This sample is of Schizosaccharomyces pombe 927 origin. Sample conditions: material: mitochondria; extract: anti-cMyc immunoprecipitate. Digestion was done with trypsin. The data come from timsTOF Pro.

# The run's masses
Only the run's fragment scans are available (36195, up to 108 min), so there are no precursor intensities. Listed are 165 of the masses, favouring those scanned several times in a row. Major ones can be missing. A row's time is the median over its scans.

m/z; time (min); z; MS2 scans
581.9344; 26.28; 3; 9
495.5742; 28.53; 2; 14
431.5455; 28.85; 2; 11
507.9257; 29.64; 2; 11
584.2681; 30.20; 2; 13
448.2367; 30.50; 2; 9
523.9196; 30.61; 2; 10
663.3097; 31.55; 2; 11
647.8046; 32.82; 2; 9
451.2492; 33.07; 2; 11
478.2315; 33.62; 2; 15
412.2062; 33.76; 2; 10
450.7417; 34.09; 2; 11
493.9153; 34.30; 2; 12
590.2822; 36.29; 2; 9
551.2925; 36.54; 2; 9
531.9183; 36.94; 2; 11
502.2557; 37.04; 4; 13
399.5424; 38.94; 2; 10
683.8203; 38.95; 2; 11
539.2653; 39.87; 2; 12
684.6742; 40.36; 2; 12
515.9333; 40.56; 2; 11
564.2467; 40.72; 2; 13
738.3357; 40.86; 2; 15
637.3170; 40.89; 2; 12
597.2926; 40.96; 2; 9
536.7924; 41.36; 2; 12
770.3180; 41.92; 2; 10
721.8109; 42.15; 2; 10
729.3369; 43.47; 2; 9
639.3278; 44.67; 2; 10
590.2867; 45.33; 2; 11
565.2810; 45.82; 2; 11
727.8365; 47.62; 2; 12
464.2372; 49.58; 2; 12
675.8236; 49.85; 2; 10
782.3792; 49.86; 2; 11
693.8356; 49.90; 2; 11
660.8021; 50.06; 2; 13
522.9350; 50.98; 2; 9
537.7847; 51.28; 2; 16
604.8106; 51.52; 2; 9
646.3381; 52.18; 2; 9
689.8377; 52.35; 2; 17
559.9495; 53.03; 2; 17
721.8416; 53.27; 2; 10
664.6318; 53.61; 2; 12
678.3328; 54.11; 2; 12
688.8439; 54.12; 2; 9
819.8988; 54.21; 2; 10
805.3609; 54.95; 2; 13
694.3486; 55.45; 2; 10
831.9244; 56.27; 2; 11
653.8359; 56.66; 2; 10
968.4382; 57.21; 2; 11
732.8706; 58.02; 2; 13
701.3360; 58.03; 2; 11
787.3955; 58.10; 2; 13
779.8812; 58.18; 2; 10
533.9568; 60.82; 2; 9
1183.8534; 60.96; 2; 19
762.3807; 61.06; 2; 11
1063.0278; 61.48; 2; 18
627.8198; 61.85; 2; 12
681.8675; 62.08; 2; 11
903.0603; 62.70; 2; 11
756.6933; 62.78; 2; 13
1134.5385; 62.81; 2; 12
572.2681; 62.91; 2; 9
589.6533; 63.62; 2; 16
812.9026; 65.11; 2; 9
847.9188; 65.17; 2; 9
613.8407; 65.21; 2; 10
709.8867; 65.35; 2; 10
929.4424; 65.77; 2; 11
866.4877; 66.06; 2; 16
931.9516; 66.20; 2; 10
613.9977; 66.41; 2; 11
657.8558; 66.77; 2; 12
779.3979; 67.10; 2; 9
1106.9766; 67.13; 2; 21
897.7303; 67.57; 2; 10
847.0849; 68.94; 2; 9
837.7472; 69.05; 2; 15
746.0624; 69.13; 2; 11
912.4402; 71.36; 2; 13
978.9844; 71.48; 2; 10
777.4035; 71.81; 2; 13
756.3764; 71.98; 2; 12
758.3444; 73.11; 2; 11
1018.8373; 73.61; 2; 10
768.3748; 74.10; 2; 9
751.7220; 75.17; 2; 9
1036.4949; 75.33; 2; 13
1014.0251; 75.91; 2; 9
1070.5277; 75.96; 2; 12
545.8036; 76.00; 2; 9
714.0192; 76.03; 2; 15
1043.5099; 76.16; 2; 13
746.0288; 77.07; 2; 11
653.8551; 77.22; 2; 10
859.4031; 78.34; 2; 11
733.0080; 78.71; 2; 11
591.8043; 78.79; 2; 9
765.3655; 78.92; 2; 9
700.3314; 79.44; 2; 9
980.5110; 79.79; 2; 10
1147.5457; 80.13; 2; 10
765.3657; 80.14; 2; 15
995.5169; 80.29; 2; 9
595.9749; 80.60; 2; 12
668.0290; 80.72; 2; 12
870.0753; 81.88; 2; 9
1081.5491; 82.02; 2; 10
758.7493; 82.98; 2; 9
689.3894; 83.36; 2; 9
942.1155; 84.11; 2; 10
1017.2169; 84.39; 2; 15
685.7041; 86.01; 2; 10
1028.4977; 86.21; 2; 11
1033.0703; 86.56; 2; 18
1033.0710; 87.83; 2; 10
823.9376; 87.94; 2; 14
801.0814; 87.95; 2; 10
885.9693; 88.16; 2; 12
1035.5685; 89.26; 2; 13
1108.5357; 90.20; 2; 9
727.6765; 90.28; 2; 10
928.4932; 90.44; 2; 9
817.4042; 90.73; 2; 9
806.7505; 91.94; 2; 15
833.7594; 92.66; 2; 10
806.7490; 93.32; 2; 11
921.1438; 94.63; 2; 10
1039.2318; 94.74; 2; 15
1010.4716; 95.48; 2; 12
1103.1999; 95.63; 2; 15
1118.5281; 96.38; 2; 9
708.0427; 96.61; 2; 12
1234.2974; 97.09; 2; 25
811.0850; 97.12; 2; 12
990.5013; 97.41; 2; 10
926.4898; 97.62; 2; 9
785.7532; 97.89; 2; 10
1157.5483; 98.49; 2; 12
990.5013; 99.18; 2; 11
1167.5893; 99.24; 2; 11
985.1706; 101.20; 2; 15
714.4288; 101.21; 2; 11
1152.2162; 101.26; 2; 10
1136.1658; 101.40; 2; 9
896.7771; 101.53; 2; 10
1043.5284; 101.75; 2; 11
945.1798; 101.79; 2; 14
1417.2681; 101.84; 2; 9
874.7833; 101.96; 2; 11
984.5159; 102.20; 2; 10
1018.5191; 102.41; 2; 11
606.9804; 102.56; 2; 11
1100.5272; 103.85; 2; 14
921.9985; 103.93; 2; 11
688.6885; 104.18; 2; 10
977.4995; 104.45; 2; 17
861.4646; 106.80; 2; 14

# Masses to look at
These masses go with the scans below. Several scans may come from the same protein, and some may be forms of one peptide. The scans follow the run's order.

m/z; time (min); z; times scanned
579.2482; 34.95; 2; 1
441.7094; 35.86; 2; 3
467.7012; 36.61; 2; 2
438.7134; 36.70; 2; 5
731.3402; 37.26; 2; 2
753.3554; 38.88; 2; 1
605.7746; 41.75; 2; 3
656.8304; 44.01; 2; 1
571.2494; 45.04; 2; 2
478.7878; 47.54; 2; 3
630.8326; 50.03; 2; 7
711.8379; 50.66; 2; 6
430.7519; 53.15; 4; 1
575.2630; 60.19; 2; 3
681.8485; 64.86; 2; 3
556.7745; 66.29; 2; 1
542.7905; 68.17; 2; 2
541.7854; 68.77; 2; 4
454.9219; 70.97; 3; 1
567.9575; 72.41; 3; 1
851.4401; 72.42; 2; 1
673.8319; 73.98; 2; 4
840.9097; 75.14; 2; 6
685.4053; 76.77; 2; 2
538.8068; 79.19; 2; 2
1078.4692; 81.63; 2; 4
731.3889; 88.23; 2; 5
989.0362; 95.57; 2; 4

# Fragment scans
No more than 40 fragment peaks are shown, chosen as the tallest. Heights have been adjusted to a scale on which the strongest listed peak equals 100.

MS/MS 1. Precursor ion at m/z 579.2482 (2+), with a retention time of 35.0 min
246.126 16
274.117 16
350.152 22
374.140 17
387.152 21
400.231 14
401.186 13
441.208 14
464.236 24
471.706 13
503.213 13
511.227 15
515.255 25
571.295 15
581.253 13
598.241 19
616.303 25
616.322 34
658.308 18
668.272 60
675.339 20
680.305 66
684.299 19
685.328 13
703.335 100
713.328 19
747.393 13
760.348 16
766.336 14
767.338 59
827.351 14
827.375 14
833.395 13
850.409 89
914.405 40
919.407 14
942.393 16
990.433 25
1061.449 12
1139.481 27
Proposed sequence: NEFSTDAM[Oxidation]AR, probability 90%
Peak annotations:
ion	m/z
y4+	464.236
y6+ +TD	680.305
y7+ +S	767.338
y8+ +F	914.405
y4-CH4SO+	400.231
y5-CH4SO+	515.255
y6-CH4SO+	616.303
y7-CH4SO+	703.335
y8-CH4SO+	850.409
b3-NH3+	374.140

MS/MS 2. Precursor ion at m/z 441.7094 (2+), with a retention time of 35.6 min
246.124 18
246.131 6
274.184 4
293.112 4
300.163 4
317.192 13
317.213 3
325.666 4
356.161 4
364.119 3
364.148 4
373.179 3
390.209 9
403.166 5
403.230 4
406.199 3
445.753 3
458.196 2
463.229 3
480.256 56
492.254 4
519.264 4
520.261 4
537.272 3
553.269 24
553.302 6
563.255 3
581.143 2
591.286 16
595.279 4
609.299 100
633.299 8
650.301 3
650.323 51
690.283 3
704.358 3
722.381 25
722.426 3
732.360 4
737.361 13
Proposed sequence: C[Carbamidomethyl]LEYAAR, probability 99%
Peak annotations:
ion	m/z
y3+ +AAR	317.192
y4+ +Y	480.256
y5+ +E	609.299
y6+ +L	722.381
b3+ +C[Carbamidomethyl]LE	403.166
y3-NH3+	300.163
y4-NH3+	463.229
y5-H2O+	591.286
b6-H2O+	690.283
a2+	246.124
int. EY	293.112
int. EYA	364.148
int. LEY	406.199

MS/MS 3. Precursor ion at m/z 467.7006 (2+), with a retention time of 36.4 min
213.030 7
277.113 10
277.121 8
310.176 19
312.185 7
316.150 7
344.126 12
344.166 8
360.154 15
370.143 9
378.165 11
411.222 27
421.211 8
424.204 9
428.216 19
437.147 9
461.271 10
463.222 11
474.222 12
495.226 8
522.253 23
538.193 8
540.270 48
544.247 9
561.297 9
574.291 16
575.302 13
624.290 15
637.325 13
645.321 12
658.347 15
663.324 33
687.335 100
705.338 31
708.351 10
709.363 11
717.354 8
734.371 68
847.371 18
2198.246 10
Proposed sequence: SC[Carbamidomethyl]FETYK, probability 99%
Peak annotations:
ion	m/z
y2+ +YK	310.176
y3+ +T	411.222
y4+ +E	540.270
y5+ +F	687.335
y5++	344.166
y6+ +C[Carbamidomethyl]	847.371
y4-H2O+	522.253
int. FET-H2O	360.154
int. FET	378.165
int. C[Carbamidomethyl]FE	437.147
int. C[Carbamidomethyl]FET	538.193

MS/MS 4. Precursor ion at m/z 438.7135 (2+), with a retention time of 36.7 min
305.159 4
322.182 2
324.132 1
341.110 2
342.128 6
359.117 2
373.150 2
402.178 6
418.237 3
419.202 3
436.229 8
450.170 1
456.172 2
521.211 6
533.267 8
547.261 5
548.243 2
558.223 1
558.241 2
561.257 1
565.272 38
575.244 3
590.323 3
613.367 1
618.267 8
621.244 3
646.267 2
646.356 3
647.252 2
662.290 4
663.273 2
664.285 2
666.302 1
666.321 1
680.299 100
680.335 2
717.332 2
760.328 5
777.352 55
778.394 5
Proposed sequence: VPDENFR, probability 99%
Peak annotations:
ion	m/z
y3+ +NFR	436.229
y4+ +E	565.272
y5+ +D	680.299
y6+ +P	777.352
y2-NH3+	305.159
y3-NH3+	419.202
y4-H2O+	547.261
y4-NH3+	548.243
y5-H2O+	662.290
y5-NH3+	663.273
y6-NH3+	760.328
int. DEN-H2O	341.110
int. PDE	342.128
int. DEN	359.117
int. PDEN	456.172

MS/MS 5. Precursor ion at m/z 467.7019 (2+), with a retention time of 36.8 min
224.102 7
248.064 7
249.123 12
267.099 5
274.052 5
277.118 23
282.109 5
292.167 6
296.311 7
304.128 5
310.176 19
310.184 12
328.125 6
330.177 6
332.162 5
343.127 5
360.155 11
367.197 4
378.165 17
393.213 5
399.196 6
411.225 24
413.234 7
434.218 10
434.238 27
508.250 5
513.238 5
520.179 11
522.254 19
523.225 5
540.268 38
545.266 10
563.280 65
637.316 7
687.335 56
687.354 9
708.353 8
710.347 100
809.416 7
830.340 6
The same precursor as scan 3 and at about the same time. Shared peaks include scan 3's y2+, y3+, y4+ and y5+.
Proposed sequence: SC[Carbamidomethyl]FETYK, probability 99%
Peak annotations:
ion	m/z
y2+ +YK	310.176
y3+ +T	411.225
y4+ +E	540.268
y5+ +F	687.335
y2-H2O+	292.167
y3-H2O+	393.213
y4-H2O+	522.254
y6-NH3+	830.340
int. FET-H2O	360.155
int. FET	378.165

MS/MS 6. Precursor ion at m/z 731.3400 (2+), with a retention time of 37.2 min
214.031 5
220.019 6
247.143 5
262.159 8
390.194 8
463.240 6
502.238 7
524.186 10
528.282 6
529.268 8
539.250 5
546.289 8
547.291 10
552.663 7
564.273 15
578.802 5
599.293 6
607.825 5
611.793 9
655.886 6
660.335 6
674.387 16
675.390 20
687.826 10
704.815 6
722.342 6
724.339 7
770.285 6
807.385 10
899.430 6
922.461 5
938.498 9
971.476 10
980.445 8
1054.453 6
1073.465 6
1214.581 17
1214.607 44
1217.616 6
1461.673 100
Proposed sequence: SC[Carbamidomethyl]FETYKGVENK, probability 99%
Peak annotations:
ion	m/z
y3+ +ENK	390.194
y5+ +GV	546.289
y6+ +K	674.387
y8+ +TY	938.498
y10+ +FE	1214.607
y11++ +C[Carbamidomethyl]	687.826
b4+	524.186
y5-H2O+	528.282
y5-NH3+	529.268
y10-NH3++	599.293
b6-H2O+	770.285
precursor-H2O++	722.342
precursor+	1461.673

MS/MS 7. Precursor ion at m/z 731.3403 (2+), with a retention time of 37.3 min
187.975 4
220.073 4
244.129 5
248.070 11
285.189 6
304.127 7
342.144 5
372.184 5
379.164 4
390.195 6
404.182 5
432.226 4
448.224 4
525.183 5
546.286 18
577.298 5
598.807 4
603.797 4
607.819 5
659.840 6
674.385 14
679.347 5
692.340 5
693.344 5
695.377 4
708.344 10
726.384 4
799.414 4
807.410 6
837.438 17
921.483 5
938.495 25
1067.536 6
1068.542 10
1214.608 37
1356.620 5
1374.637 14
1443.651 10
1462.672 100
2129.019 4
The same precursor as scan 6 and at about the same time. Shared peaks include scan 6's y3+, y5+, y6+, y8+ and y10+.
Proposed sequence: SC[Carbamidomethyl]FETYKGVENK, probability 99%
Peak annotations:
ion	m/z
y3+ +ENK	390.195
y5+ +GV	546.286
y6+ +K	674.385
y7+ +Y	837.438
y8+ +T	938.495
y9+ +E	1067.536
y10+ +F	1214.608
y11+ +C[Carbamidomethyl]	1374.637
b2+ +SC[Carbamidomethyl]	248.070
y2-NH3+	244.129
y3-H2O+	372.184
y10-H2O++	598.807
y11-H2O+	1356.620
a2+	220.073
int. KGV	285.189

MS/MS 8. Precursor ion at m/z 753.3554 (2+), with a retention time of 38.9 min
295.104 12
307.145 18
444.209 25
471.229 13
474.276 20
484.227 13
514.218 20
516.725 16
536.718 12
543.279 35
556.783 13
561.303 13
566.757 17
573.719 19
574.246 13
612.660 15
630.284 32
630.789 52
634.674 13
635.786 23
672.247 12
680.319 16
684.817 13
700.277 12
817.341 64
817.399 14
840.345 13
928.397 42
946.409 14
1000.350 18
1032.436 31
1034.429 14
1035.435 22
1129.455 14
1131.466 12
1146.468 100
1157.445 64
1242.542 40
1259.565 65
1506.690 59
Proposed sequence: FVINSQNC[Carbamidomethyl]VHC[Carbamidomethyl]K, probability 99%
Peak annotations:
ion	m/z
y2+ +C[Carbamidomethyl]K	307.145
y3+ +H	444.209
y4+ +V	543.279
y6+ +NC[Carbamidomethyl]	817.341
y8+ +SQ	1032.436
y8++	516.725
y9+ +N	1146.468
y10+ +I	1259.565
y10++	630.284
b4+	474.276
b5+ +S	561.303
y9-NH3+	1129.455
y10-NH3+	1242.542
b8-NH3+	946.409

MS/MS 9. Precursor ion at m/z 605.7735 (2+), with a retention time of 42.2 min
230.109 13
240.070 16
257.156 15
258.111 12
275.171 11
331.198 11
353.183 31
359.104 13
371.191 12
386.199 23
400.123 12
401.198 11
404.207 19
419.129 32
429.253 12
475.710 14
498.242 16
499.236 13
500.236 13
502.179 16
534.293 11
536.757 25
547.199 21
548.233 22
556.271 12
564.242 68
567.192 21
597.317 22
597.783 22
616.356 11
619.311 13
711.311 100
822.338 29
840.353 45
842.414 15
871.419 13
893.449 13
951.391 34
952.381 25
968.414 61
Proposed sequence: ELQEFC[Carbamidomethyl]EQK, probability 99%
Peak annotations:
ion	m/z
y2+ +QK	275.171
y3+ +E	404.207
y4+ +C[Carbamidomethyl]	564.242
y5+ +F	711.311
y6+ +E	840.353
y7+ +Q	968.414
b3+ +ELQ	371.191
b4+ +E	500.236
y3-H2O+	386.199
y6-H2O+	822.338
y7-NH3+	951.391
y7-H2O++	475.710
b3-H2O+	353.183

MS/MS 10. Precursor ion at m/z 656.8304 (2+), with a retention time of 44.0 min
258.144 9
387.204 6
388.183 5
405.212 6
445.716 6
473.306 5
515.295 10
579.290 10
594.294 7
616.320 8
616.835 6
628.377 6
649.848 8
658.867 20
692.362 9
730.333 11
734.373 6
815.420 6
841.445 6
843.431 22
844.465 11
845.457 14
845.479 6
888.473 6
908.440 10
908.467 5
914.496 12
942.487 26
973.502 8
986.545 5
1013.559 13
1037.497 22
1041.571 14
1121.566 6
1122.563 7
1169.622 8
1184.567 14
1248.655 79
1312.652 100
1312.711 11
Proposed sequence: KFESEIM[Oxidation]SGIR, probability 90%
Peak annotations:
ion	m/z
y5+	579.290
y8+ +SEI	908.440
y9+ +E	1037.497
y10+ +F	1184.567
b3+ +KFE	405.212
b6+ +SEI	734.373
y5-CH4SO+	515.295
y6-CH4SO+	628.377
y8-H2O++	445.716
b3-H2O+	387.204
b3-NH3+	388.183
precursor+	1312.652

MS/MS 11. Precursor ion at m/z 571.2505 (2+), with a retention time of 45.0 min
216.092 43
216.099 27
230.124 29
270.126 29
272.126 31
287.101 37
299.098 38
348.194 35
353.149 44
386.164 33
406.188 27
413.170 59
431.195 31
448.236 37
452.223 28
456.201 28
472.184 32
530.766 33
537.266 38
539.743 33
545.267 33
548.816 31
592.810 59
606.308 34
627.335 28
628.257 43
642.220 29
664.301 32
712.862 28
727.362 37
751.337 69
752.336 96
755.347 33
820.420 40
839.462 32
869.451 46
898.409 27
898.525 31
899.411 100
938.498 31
Relative to scan 1, the neutral mass is about 16.00 Da lighter. Moved by the same mass: scan 1's y4+ to 448.236, y6+ to 664.301, y7+ to 751.337, y8+ to 898.409.
Proposed sequence: NEFSTDAMAR, probability 90%
Peak annotations:
ion	m/z
y4+	448.236
y6+ +TD	664.301
y7+ +S	751.337
y8+ +F	898.409
a2+	216.099

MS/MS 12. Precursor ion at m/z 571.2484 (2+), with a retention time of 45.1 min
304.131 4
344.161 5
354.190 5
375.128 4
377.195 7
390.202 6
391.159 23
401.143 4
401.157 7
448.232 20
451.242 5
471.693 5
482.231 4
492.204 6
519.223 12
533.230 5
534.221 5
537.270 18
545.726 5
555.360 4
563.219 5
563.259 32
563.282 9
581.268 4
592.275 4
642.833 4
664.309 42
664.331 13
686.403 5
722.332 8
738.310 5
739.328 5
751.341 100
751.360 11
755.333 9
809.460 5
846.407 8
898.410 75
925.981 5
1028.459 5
The same precursor as scan 11 and at about the same time. Recurring here: that scan's y4+, y6+, y7+ and y8+.
Proposed sequence: NEFSTDAMAR, probability 99%
Peak annotations:
ion	m/z
y3+ +MAR	377.195
y4+ +A	448.232
y5+ +D	563.259
y6+ +T	664.309
y7+ +S	751.341
y8+ +F	898.410
b3+ +NEF	391.159

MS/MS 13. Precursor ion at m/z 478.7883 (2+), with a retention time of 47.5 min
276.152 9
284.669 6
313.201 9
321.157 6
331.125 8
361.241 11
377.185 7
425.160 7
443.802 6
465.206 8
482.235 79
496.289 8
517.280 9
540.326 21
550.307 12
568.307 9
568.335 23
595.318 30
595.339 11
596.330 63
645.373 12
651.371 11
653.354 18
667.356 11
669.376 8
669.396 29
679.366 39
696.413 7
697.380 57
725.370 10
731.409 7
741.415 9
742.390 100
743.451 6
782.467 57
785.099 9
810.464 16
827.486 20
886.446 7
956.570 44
Proposed sequence: GRVPWTLK, probability 99%
Peak annotations:
ion	m/z
y3+ +TLK	361.241
y6+ +VPW	743.451
b3+ +GRV	313.201
b5+ +PW	596.330
b6+ +T	697.380
b7+ +L	810.464
b6-H2O+	679.366
a5+	568.335
a7+	782.467
precursor+	956.570

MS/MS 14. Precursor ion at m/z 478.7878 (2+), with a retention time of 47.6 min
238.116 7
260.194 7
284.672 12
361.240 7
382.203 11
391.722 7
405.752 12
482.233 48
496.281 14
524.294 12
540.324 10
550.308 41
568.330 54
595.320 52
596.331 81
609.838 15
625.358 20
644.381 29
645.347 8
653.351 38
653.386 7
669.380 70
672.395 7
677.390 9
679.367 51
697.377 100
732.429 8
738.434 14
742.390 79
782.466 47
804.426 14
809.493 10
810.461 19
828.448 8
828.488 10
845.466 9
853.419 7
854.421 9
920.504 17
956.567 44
The same precursor as scan 13 and at about the same time. Recurring here: scan 13's b5+, b6+, b7+ and y3+.
Proposed sequence: GRVPWTLK, probability 99%
Peak annotations:
ion	m/z
y2+ +LK	260.194
y3+ +T	361.240
y5+ +PW	644.381
b5+	596.331
b6+ +T	697.377
b7+ +L	810.461
b6-H2O+	679.367
a6+	669.380
a7+	782.466
precursor+	956.567

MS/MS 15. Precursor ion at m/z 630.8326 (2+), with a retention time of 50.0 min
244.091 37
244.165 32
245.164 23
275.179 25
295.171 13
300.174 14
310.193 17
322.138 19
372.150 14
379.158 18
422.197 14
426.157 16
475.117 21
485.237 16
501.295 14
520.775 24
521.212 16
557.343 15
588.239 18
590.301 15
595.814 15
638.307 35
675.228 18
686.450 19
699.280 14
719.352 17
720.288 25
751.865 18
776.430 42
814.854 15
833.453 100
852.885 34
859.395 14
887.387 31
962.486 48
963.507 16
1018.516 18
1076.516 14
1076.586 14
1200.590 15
Proposed sequence: ALNEGGYQAIPK, probability 90%
Peak annotations:
ion	m/z
y2+ +PK	244.165
y7+	776.430
y8+ +G	833.453
y9+ +E	962.486
y10+ +N	1076.516
b5+	485.237
b9-NH3+	887.387
int. EGG	244.091

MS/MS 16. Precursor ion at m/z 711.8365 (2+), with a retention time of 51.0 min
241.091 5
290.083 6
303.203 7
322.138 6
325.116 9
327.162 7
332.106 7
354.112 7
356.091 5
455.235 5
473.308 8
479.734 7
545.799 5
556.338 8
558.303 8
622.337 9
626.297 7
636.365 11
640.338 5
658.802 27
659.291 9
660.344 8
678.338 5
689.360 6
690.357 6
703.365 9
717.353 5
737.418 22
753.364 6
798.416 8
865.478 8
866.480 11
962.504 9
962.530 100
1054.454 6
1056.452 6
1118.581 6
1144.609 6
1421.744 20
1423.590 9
Proposed sequence: GNC[Carbamidomethyl]EPQTYGLGVK, probability 99%
Peak annotations:
ion	m/z
y3+ +GVK	303.203
y5+ +GL	473.308
y6+ +Y	636.365
y7+ +T	737.418
y8+ +Q	865.478
y9+ +P	962.530
b3+ +GNC[Carbamidomethyl]	332.106
int. TYG	322.138

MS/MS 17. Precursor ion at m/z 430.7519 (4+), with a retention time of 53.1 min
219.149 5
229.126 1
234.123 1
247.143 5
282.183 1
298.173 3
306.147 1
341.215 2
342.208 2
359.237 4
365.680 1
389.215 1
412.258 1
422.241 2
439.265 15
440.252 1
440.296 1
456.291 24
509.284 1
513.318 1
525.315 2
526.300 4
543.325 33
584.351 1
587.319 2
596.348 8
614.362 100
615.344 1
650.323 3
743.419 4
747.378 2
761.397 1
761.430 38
Proposed sequence: none found
Seems to contain ions of: VFASPLAR, charge 2, m/z 430.75; its peaks: b2+ 247.143, y3+ 359.237, y4+ 456.291, y5+ 543.325, y6+ 614.362, y7+ 761.430

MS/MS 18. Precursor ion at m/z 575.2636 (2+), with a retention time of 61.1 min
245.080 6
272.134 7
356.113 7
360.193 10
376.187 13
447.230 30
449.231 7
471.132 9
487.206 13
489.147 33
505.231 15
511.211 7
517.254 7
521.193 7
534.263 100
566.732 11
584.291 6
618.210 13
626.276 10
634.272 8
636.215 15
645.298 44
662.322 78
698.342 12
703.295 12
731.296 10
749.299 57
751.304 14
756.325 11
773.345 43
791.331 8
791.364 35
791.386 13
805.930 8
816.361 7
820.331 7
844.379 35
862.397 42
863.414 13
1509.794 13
Proposed sequence: LDEMRFAHM, probability 90%
Peak annotations:
ion	m/z
y4+	505.231
b5+	645.298
b7+ +FA	863.414

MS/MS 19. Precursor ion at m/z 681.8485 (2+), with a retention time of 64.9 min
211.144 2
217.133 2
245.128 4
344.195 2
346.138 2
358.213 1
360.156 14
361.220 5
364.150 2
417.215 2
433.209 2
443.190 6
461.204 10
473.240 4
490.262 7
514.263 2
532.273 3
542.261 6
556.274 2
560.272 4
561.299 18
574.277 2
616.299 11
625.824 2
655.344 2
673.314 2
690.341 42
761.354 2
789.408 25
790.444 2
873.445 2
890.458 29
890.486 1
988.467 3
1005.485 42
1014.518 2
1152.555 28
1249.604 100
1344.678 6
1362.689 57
Proposed sequence: IPFDTVEAESVR, probability 99%
Peak annotations:
ion	m/z
y3+ +SVR	361.220
y4+ +E	490.262
y5+ +A	561.299
y6+ +E	690.341
y7+ +V	789.408
y8+ +T	890.458
y9+ +D	1005.485
y10+ +F	1152.555
y11+ +P	1249.604
b2+ +IP	211.144
b3+ +F	358.213
b4+ +D	473.240
y3-NH3+	344.195
y6-NH3+	673.314
y9-NH3+	988.467
y11-H2O++	616.299
b5-H2O+	556.274
b6-H2O+	655.344
precursor+	1362.689
int. PF-CO	217.133
int. PF	245.128
int. FDT-H2O	346.138
int. PFD	360.156
int. FDT	364.150
int. PFDT	461.204
int. PFDTV	560.272

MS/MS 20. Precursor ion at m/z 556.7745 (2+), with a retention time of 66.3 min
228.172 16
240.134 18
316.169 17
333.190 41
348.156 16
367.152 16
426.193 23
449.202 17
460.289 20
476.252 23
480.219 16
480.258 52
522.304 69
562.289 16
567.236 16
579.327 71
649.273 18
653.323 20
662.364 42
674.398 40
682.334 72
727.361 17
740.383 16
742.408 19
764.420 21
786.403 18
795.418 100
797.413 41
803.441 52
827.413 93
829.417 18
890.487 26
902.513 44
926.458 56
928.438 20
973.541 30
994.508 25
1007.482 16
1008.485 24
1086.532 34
Proposed sequence: NAMLC[Carbamidomethyl]FTVR as its M+1 isotope, probability 85%
Peak annotations:
ion	m/z
y4+	522.304
y5+ +C[Carbamidomethyl]	682.334
y6+ +L	795.418
y7+ +M	926.458
int. AML	316.169

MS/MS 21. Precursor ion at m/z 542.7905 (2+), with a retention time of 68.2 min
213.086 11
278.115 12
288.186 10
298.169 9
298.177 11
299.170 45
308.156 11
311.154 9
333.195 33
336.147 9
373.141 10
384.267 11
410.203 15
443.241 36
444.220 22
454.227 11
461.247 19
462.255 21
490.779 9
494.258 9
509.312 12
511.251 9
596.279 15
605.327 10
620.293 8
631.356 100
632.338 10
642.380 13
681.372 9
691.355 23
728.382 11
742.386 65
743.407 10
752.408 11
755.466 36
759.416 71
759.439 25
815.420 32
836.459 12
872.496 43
Proposed sequence: DPLQGIQWK, probability 99%
Peak annotations:
ion	m/z
y2+ +WK	333.195
y3+ +Q	461.247
y5+ +GI	631.356
y6+ +Q	759.416
y7+ +L	872.496
b2+ +DP	213.086
b4+ +LQ	454.227
b5+ +G	511.251
b7+ +IQ	752.408
y3-H2O+	443.241
y3-NH3+	444.220
y6-NH3+	742.386
b3-H2O+	308.156
a3+	298.177
int. LQG	299.170
int. PLQGI	509.312

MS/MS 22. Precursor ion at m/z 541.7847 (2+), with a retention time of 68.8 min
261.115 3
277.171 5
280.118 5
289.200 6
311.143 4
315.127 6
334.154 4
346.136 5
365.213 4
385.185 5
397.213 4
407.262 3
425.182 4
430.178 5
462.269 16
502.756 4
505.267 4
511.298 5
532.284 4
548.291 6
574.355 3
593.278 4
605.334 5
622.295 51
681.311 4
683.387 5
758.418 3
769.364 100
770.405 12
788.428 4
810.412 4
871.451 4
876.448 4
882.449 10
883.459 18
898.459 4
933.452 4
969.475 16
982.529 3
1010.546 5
Proposed sequence: LSIFC[Carbamidomethyl]SSLR, probability 99%
Peak annotations:
ion	m/z
y4+	462.269
y5+ +C[Carbamidomethyl]	622.295
y6+ +F	769.364
y6++	385.185
y7+ +I	882.449
y8+ +S	969.475

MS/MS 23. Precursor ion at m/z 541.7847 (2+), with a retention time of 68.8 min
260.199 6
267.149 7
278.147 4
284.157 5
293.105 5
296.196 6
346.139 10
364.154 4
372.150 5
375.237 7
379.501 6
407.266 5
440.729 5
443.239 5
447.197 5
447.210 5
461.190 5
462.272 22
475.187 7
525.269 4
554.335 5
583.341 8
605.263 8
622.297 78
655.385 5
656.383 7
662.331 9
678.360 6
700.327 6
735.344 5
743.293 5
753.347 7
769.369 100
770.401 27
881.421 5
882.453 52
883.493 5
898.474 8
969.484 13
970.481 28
Same precursor as scan 22 and at about the same time. Recurring here: scan 22's y4+, y5+, y6+, y7+ and y8+.
Proposed sequence: LSIFC[Carbamidomethyl]SSLR, probability 99%
Peak annotations:
ion	m/z
y3+ +SLR	375.237
y4+ +S	462.272
y5+ +C[Carbamidomethyl]	622.297
y6+ +F	769.369
y7+ +I	882.453
y8+ +S	969.484
b3-H2O+	296.196

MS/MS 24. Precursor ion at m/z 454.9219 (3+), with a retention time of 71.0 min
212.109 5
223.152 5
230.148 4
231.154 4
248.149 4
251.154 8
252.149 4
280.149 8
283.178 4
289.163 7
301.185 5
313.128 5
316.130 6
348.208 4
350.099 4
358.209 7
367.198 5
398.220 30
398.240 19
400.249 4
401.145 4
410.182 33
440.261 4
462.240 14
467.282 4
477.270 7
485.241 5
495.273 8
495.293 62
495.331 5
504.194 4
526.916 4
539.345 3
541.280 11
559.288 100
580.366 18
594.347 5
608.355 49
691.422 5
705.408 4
Proposed sequence: LHFPIPVPPAM[Oxidation]K, probability 99%
Peak annotations:
ion	m/z
y4+	462.240
y5+ +P	559.288
y5++	280.149
b2+ +LH	251.154
b3+ +F	398.220
b4+ +P	495.273
b5+ +I	608.355
b6+ +P	705.408
y3-CH4SO+	301.185
y4-CH4SO+	398.240
y5-CH4SO+	495.293
y5-CH4SO++	248.149
b4-H2O+	477.270
a2+	223.152
int. PAM[Oxidation]	316.130

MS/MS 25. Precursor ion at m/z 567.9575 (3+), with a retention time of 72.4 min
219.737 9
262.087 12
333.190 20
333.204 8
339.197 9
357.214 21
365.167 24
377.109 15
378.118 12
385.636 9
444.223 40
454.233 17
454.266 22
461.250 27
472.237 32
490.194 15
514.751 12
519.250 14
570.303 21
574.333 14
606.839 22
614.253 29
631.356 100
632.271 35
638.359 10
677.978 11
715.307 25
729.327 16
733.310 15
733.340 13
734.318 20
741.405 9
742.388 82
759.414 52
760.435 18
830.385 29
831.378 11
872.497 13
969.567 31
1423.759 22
Against scan 21, the neutral mass is about 617.28 Da heavier. Shared peaks include that scan's y2+, y3+, y5+, y6+ and y7+. Moved by the same mass: scan 21's b2+ to 830.385 (b7+ here).
Proposed sequence: TC[Carbamidomethyl]DIKDPLQGIQWK, probability 99%
Peak annotations:
ion	m/z
y2+ +WK	333.190
y3+ +Q	461.250
y4+ +I	574.333
y5+ +G	631.356
y6+ +Q	759.414
y7+ +L	872.497
y8+ +P	969.567
y10++ +KD	606.839
b2+ +TC[Carbamidomethyl]	262.087
b3+ +D	377.109
b4+ +I	490.194
b6+ +KD	733.310
b7+ +P	830.385
b8++ +L	472.237
y3-NH3+	444.223
y6-NH3+	742.388
y12-NH3+	1423.759
b6-H2O+	715.307
int. DIK	357.214
int. IKDP	454.266

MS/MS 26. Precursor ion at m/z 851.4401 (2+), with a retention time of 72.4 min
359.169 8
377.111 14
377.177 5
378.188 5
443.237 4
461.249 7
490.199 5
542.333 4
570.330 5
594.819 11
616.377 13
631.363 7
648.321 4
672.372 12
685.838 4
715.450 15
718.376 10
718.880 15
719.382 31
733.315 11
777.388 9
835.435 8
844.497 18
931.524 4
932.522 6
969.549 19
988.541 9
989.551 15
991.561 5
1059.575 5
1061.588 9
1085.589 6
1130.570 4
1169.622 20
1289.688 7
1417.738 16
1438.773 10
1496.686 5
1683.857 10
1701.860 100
Same neutral mass as scan 25, in a different charge state and at about the same time. Recurring here: that scan's b3+, b4+, b6+, y3+, y5+ and y8+.
Proposed sequence: TC[Carbamidomethyl]DIKDPLQGIQWK, probability 90%
Peak annotations:
ion	m/z
y3+ +QWK	461.249
y5+ +GI	631.363
y8+ +PLQ	969.549
b3+ +TC[Carbamidomethyl]D	377.111
b4+ +I	490.199
b6+ +KD	733.315
y3-H2O+	443.237
precursor+	1701.860

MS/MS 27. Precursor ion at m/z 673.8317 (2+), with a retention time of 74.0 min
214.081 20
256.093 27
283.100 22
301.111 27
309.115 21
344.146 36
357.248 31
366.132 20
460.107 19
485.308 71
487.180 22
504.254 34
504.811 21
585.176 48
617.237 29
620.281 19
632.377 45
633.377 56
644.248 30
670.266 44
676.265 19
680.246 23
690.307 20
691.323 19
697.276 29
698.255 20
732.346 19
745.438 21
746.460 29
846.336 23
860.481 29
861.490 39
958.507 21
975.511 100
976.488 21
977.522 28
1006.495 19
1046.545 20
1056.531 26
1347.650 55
Proposed sequence: ADNADDLFQIPK, probability 99%
Peak annotations:
ion	m/z
y3+ +IPK	357.248
y4+ +Q	485.308
y5+ +F	632.377
y7+ +DL	860.481
y8+ +D	975.511
y9+ +A	1046.545
b3+ +ADN	301.111
b5+ +AD	487.180
b3-H2O+	283.100
b6-NH3+	585.176
b7-H2O+	697.276
b7-NH3+	698.255
int. DDL	344.146

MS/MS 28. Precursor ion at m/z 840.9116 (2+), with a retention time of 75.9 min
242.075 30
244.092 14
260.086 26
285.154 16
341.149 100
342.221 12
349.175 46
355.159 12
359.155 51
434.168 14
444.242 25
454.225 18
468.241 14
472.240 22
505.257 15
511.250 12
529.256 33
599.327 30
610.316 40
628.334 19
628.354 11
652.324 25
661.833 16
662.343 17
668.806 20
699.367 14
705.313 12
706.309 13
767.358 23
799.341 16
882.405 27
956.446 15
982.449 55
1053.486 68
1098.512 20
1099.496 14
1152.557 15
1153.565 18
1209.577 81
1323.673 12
Proposed sequence: DGSVIGVATNDFGVDSK, probability 99%
Peak annotations:
ion	m/z
y3+ +DSK	349.175
y5+ +GV	505.257
y6+ +F	652.324
y7+ +D	767.358
y9+ +TN	982.449
y10+ +A	1053.486
y11+ +V	1152.557
y12+ +G	1209.577
y13++ +I	661.833
b3+ +DGS	260.086
b4+ +V	359.155
b5+ +I	472.240
b6+ +G	529.256
b7+ +V	628.334
b8+ +A	699.367
b3-H2O+	242.075
b4-H2O+	341.149
b5-H2O+	454.225
b6-H2O+	511.250
b7-H2O+	610.316
a5+	444.242
int. NDFG	434.168
y11+ M+1	1153.565

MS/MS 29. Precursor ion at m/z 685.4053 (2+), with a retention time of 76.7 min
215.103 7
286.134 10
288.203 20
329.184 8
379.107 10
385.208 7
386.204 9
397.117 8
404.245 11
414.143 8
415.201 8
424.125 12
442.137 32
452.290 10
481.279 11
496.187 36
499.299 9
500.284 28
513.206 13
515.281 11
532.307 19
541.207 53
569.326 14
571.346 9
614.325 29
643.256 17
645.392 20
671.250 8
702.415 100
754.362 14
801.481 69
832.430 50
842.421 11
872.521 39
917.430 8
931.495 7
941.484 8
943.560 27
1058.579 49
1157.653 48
Proposed sequence: LVVDAAVGLQSLGK, probability 99%
Peak annotations:
ion	m/z
y4+	404.245
y5+ +Q	532.307
y6+ +L	645.392
y7+ +G	702.415
y8+ +V	801.481
y9+ +A	872.521
y10+ +A	943.560
y11+ +D	1058.579
y12+ +V	1157.653
b6+	569.326
y5-NH3+	515.281
int. VD	215.103
int. LQS	329.184
int. VVDA	385.208
int. GLQS	386.204

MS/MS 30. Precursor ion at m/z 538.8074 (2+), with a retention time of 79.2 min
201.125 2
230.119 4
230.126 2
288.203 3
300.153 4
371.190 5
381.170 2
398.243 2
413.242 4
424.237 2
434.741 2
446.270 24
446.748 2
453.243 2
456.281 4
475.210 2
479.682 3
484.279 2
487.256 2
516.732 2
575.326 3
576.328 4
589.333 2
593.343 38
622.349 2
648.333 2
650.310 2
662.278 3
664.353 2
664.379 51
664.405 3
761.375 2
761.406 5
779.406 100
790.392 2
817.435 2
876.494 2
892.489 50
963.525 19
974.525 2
Proposed sequence: LAIDAFSALR, probability 99%
Peak annotations:
ion	m/z
y2+ +LR	288.203
y4+ +SA	446.270
y5+ +F	593.343
y6+ +A	664.379
y7+ +D	779.406
y8+ +I	892.489
y8++	446.748
y9+ +A	963.525
b4+	413.242
b5+ +A	484.279
y5-H2O+	575.326
a5+	456.281
int. AIDA	371.190

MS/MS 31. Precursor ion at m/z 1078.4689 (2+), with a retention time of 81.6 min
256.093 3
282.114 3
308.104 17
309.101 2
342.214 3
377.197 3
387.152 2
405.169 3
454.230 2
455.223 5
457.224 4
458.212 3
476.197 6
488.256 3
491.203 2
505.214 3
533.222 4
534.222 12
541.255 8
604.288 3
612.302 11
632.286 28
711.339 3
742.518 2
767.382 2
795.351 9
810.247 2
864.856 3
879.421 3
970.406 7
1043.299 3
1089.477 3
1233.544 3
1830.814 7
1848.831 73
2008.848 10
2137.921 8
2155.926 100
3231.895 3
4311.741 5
Proposed sequence: FC[Carbamidomethyl]PAGVYEYVNDEASSYGK, probability 99%
Peak annotations:
ion	m/z
y4+	454.230
y5+ +S	541.255
y6+ +A	612.302
y9+ +NDE	970.406
y17+	1848.831
y18+ +C[Carbamidomethyl]	2008.848
b2+ +FC[Carbamidomethyl]	308.104
b4+ +PA	476.197
b5+ +G	533.222
b6+ +V	632.286
b7+ +Y	795.351
y17-H2O+	1830.814
b3-H2O+	387.152
a6+	604.288
precursor+	2155.926

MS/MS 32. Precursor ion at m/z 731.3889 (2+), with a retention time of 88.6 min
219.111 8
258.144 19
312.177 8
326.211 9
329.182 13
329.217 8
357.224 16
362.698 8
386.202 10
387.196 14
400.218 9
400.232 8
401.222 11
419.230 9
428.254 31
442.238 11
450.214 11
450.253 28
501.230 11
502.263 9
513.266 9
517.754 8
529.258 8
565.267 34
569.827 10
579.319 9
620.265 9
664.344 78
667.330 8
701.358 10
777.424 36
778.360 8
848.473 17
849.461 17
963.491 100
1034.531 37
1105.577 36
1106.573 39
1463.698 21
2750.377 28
Proposed sequence: SGIVAADAIVDAFGR, probability 99%
Peak annotations:
ion	m/z
y4+	450.253
y5+ +D	565.267
y6+ +V	664.344
y7+ +I	777.424
y8+ +A	848.473
y9+ +D	963.491
y10+ +A	1034.531
y11+ +A	1105.577
b3+ +SGI	258.144
b5+ +VA	428.254
b8-H2O+	667.330
int. AF	219.111
y11+ M+1	1106.573

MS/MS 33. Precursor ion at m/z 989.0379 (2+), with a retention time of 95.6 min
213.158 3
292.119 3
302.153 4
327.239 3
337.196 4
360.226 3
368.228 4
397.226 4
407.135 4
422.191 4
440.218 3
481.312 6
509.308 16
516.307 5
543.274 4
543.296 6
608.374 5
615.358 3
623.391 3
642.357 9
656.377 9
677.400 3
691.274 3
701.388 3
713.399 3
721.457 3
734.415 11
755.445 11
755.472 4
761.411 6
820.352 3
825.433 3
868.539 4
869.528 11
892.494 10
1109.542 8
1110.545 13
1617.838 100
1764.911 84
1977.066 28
Proposed sequence: LVFPGGALIGC[Carbamidomethyl]SAGFVNVAK, probability 90%
Peak annotations:
ion	m/z
y6+	677.400
y7+ +G	734.415
y9+ +SA	892.494
y11+ +GC[Carbamidomethyl]	1109.542
y17+	1617.838
y18+ +F	1764.911
b2+ +LV	213.158
b3+ +F	360.226
b7+	642.357
b8+ +L	755.445
b9+ +I	868.539
precursor+	1977.066
int. PGGALI	509.308

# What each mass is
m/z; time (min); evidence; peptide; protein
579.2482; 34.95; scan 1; NEFSTDAM[Oxidation]AR; alg2
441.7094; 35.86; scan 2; C[Carbamidomethyl]LEYAAR; SPAC20G8.04c
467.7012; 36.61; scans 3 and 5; SC[Carbamidomethyl]FETYK; SPAC20G8.04c
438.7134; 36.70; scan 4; VPDENFR; SPAC20G8.04c
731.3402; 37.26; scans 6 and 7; SC[Carbamidomethyl]FETYKGVENK; SPAC20G8.04c
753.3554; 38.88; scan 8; FVINSQNC[Carbamidomethyl]VHC[Carbamidomethyl]K; SPAC20G8.04c
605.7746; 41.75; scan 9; ELQEFC[Carbamidomethyl]EQK; alg2
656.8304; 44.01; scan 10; KFESEIM[Oxidation]SGIR; alg2
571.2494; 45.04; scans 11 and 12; NEFSTDAMAR; alg2
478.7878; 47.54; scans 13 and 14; GRVPWTLK; SPAC20G8.04c
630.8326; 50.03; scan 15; ALNEGGYQAIPK; SPAC20G8.04c
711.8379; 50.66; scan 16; GNC[Carbamidomethyl]EPQTYGLGVK; SPAC20G8.04c
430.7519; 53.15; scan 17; unknown; -
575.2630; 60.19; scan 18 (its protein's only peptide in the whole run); LDEMRFAHM; SPBC660.17c (rests on one peptide)
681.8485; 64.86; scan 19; IPFDTVEAESVR; alg2
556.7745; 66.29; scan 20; NAMLC[Carbamidomethyl]FTVR as its M+1 isotope; mug190
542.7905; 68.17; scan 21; DPLQGIQWK; SPAC20G8.04c
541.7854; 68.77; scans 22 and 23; LSIFC[Carbamidomethyl]SSLR; alg2
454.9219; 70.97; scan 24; LHFPIPVPPAM[Oxidation]K; SPAC20G8.04c
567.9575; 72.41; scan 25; TC[Carbamidomethyl]DIKDPLQGIQWK; SPAC20G8.04c
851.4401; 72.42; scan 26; TC[Carbamidomethyl]DIKDPLQGIQWK; SPAC20G8.04c
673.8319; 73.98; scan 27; ADNADDLFQIPK; sss1
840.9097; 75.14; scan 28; DGSVIGVATNDFGVDSK; SPAC20G8.04c
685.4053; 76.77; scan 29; LVVDAAVGLQSLGK; alg2
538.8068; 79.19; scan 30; LAIDAFSALR; alg2
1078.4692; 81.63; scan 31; FC[Carbamidomethyl]PAGVYEYVNDEASSYGK; SPAC20G8.04c
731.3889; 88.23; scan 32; SGIVAADAIVDAFGR; SPAC20G8.04c
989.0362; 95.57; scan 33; LVFPGGALIGC[Carbamidomethyl]SAGFVNVAK; SPAC20G8.04c

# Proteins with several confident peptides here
- Scans 1, 9, 10, 11, 12, 19, 22, 23, 29 and 30: 7 peptides of Alpha-1,3/1,6-mannosyltransferase alg2 (alg2, Q96WW6). These scans cover residues 34-47, 87-95, 156-167, 238-247, 278-286 and 408-428 of its 506 residues.
- Scans 2, 3, 4, 5, 6, 7, 8, 13, 14, 15, 16, 21, 24, 25, 26, 28, 31, 32 and 33: 15 peptides of Probable electron transfer flavoprotein-ubiquinone oxidoreductase, mitochondrial (SPAC20G8.04c, P87111). These scans cover residues 176-187, 228-244, 284-296, 301-307, 376-414, 424-438, 495-502, 562-592 and 594-619 of its 632 residues.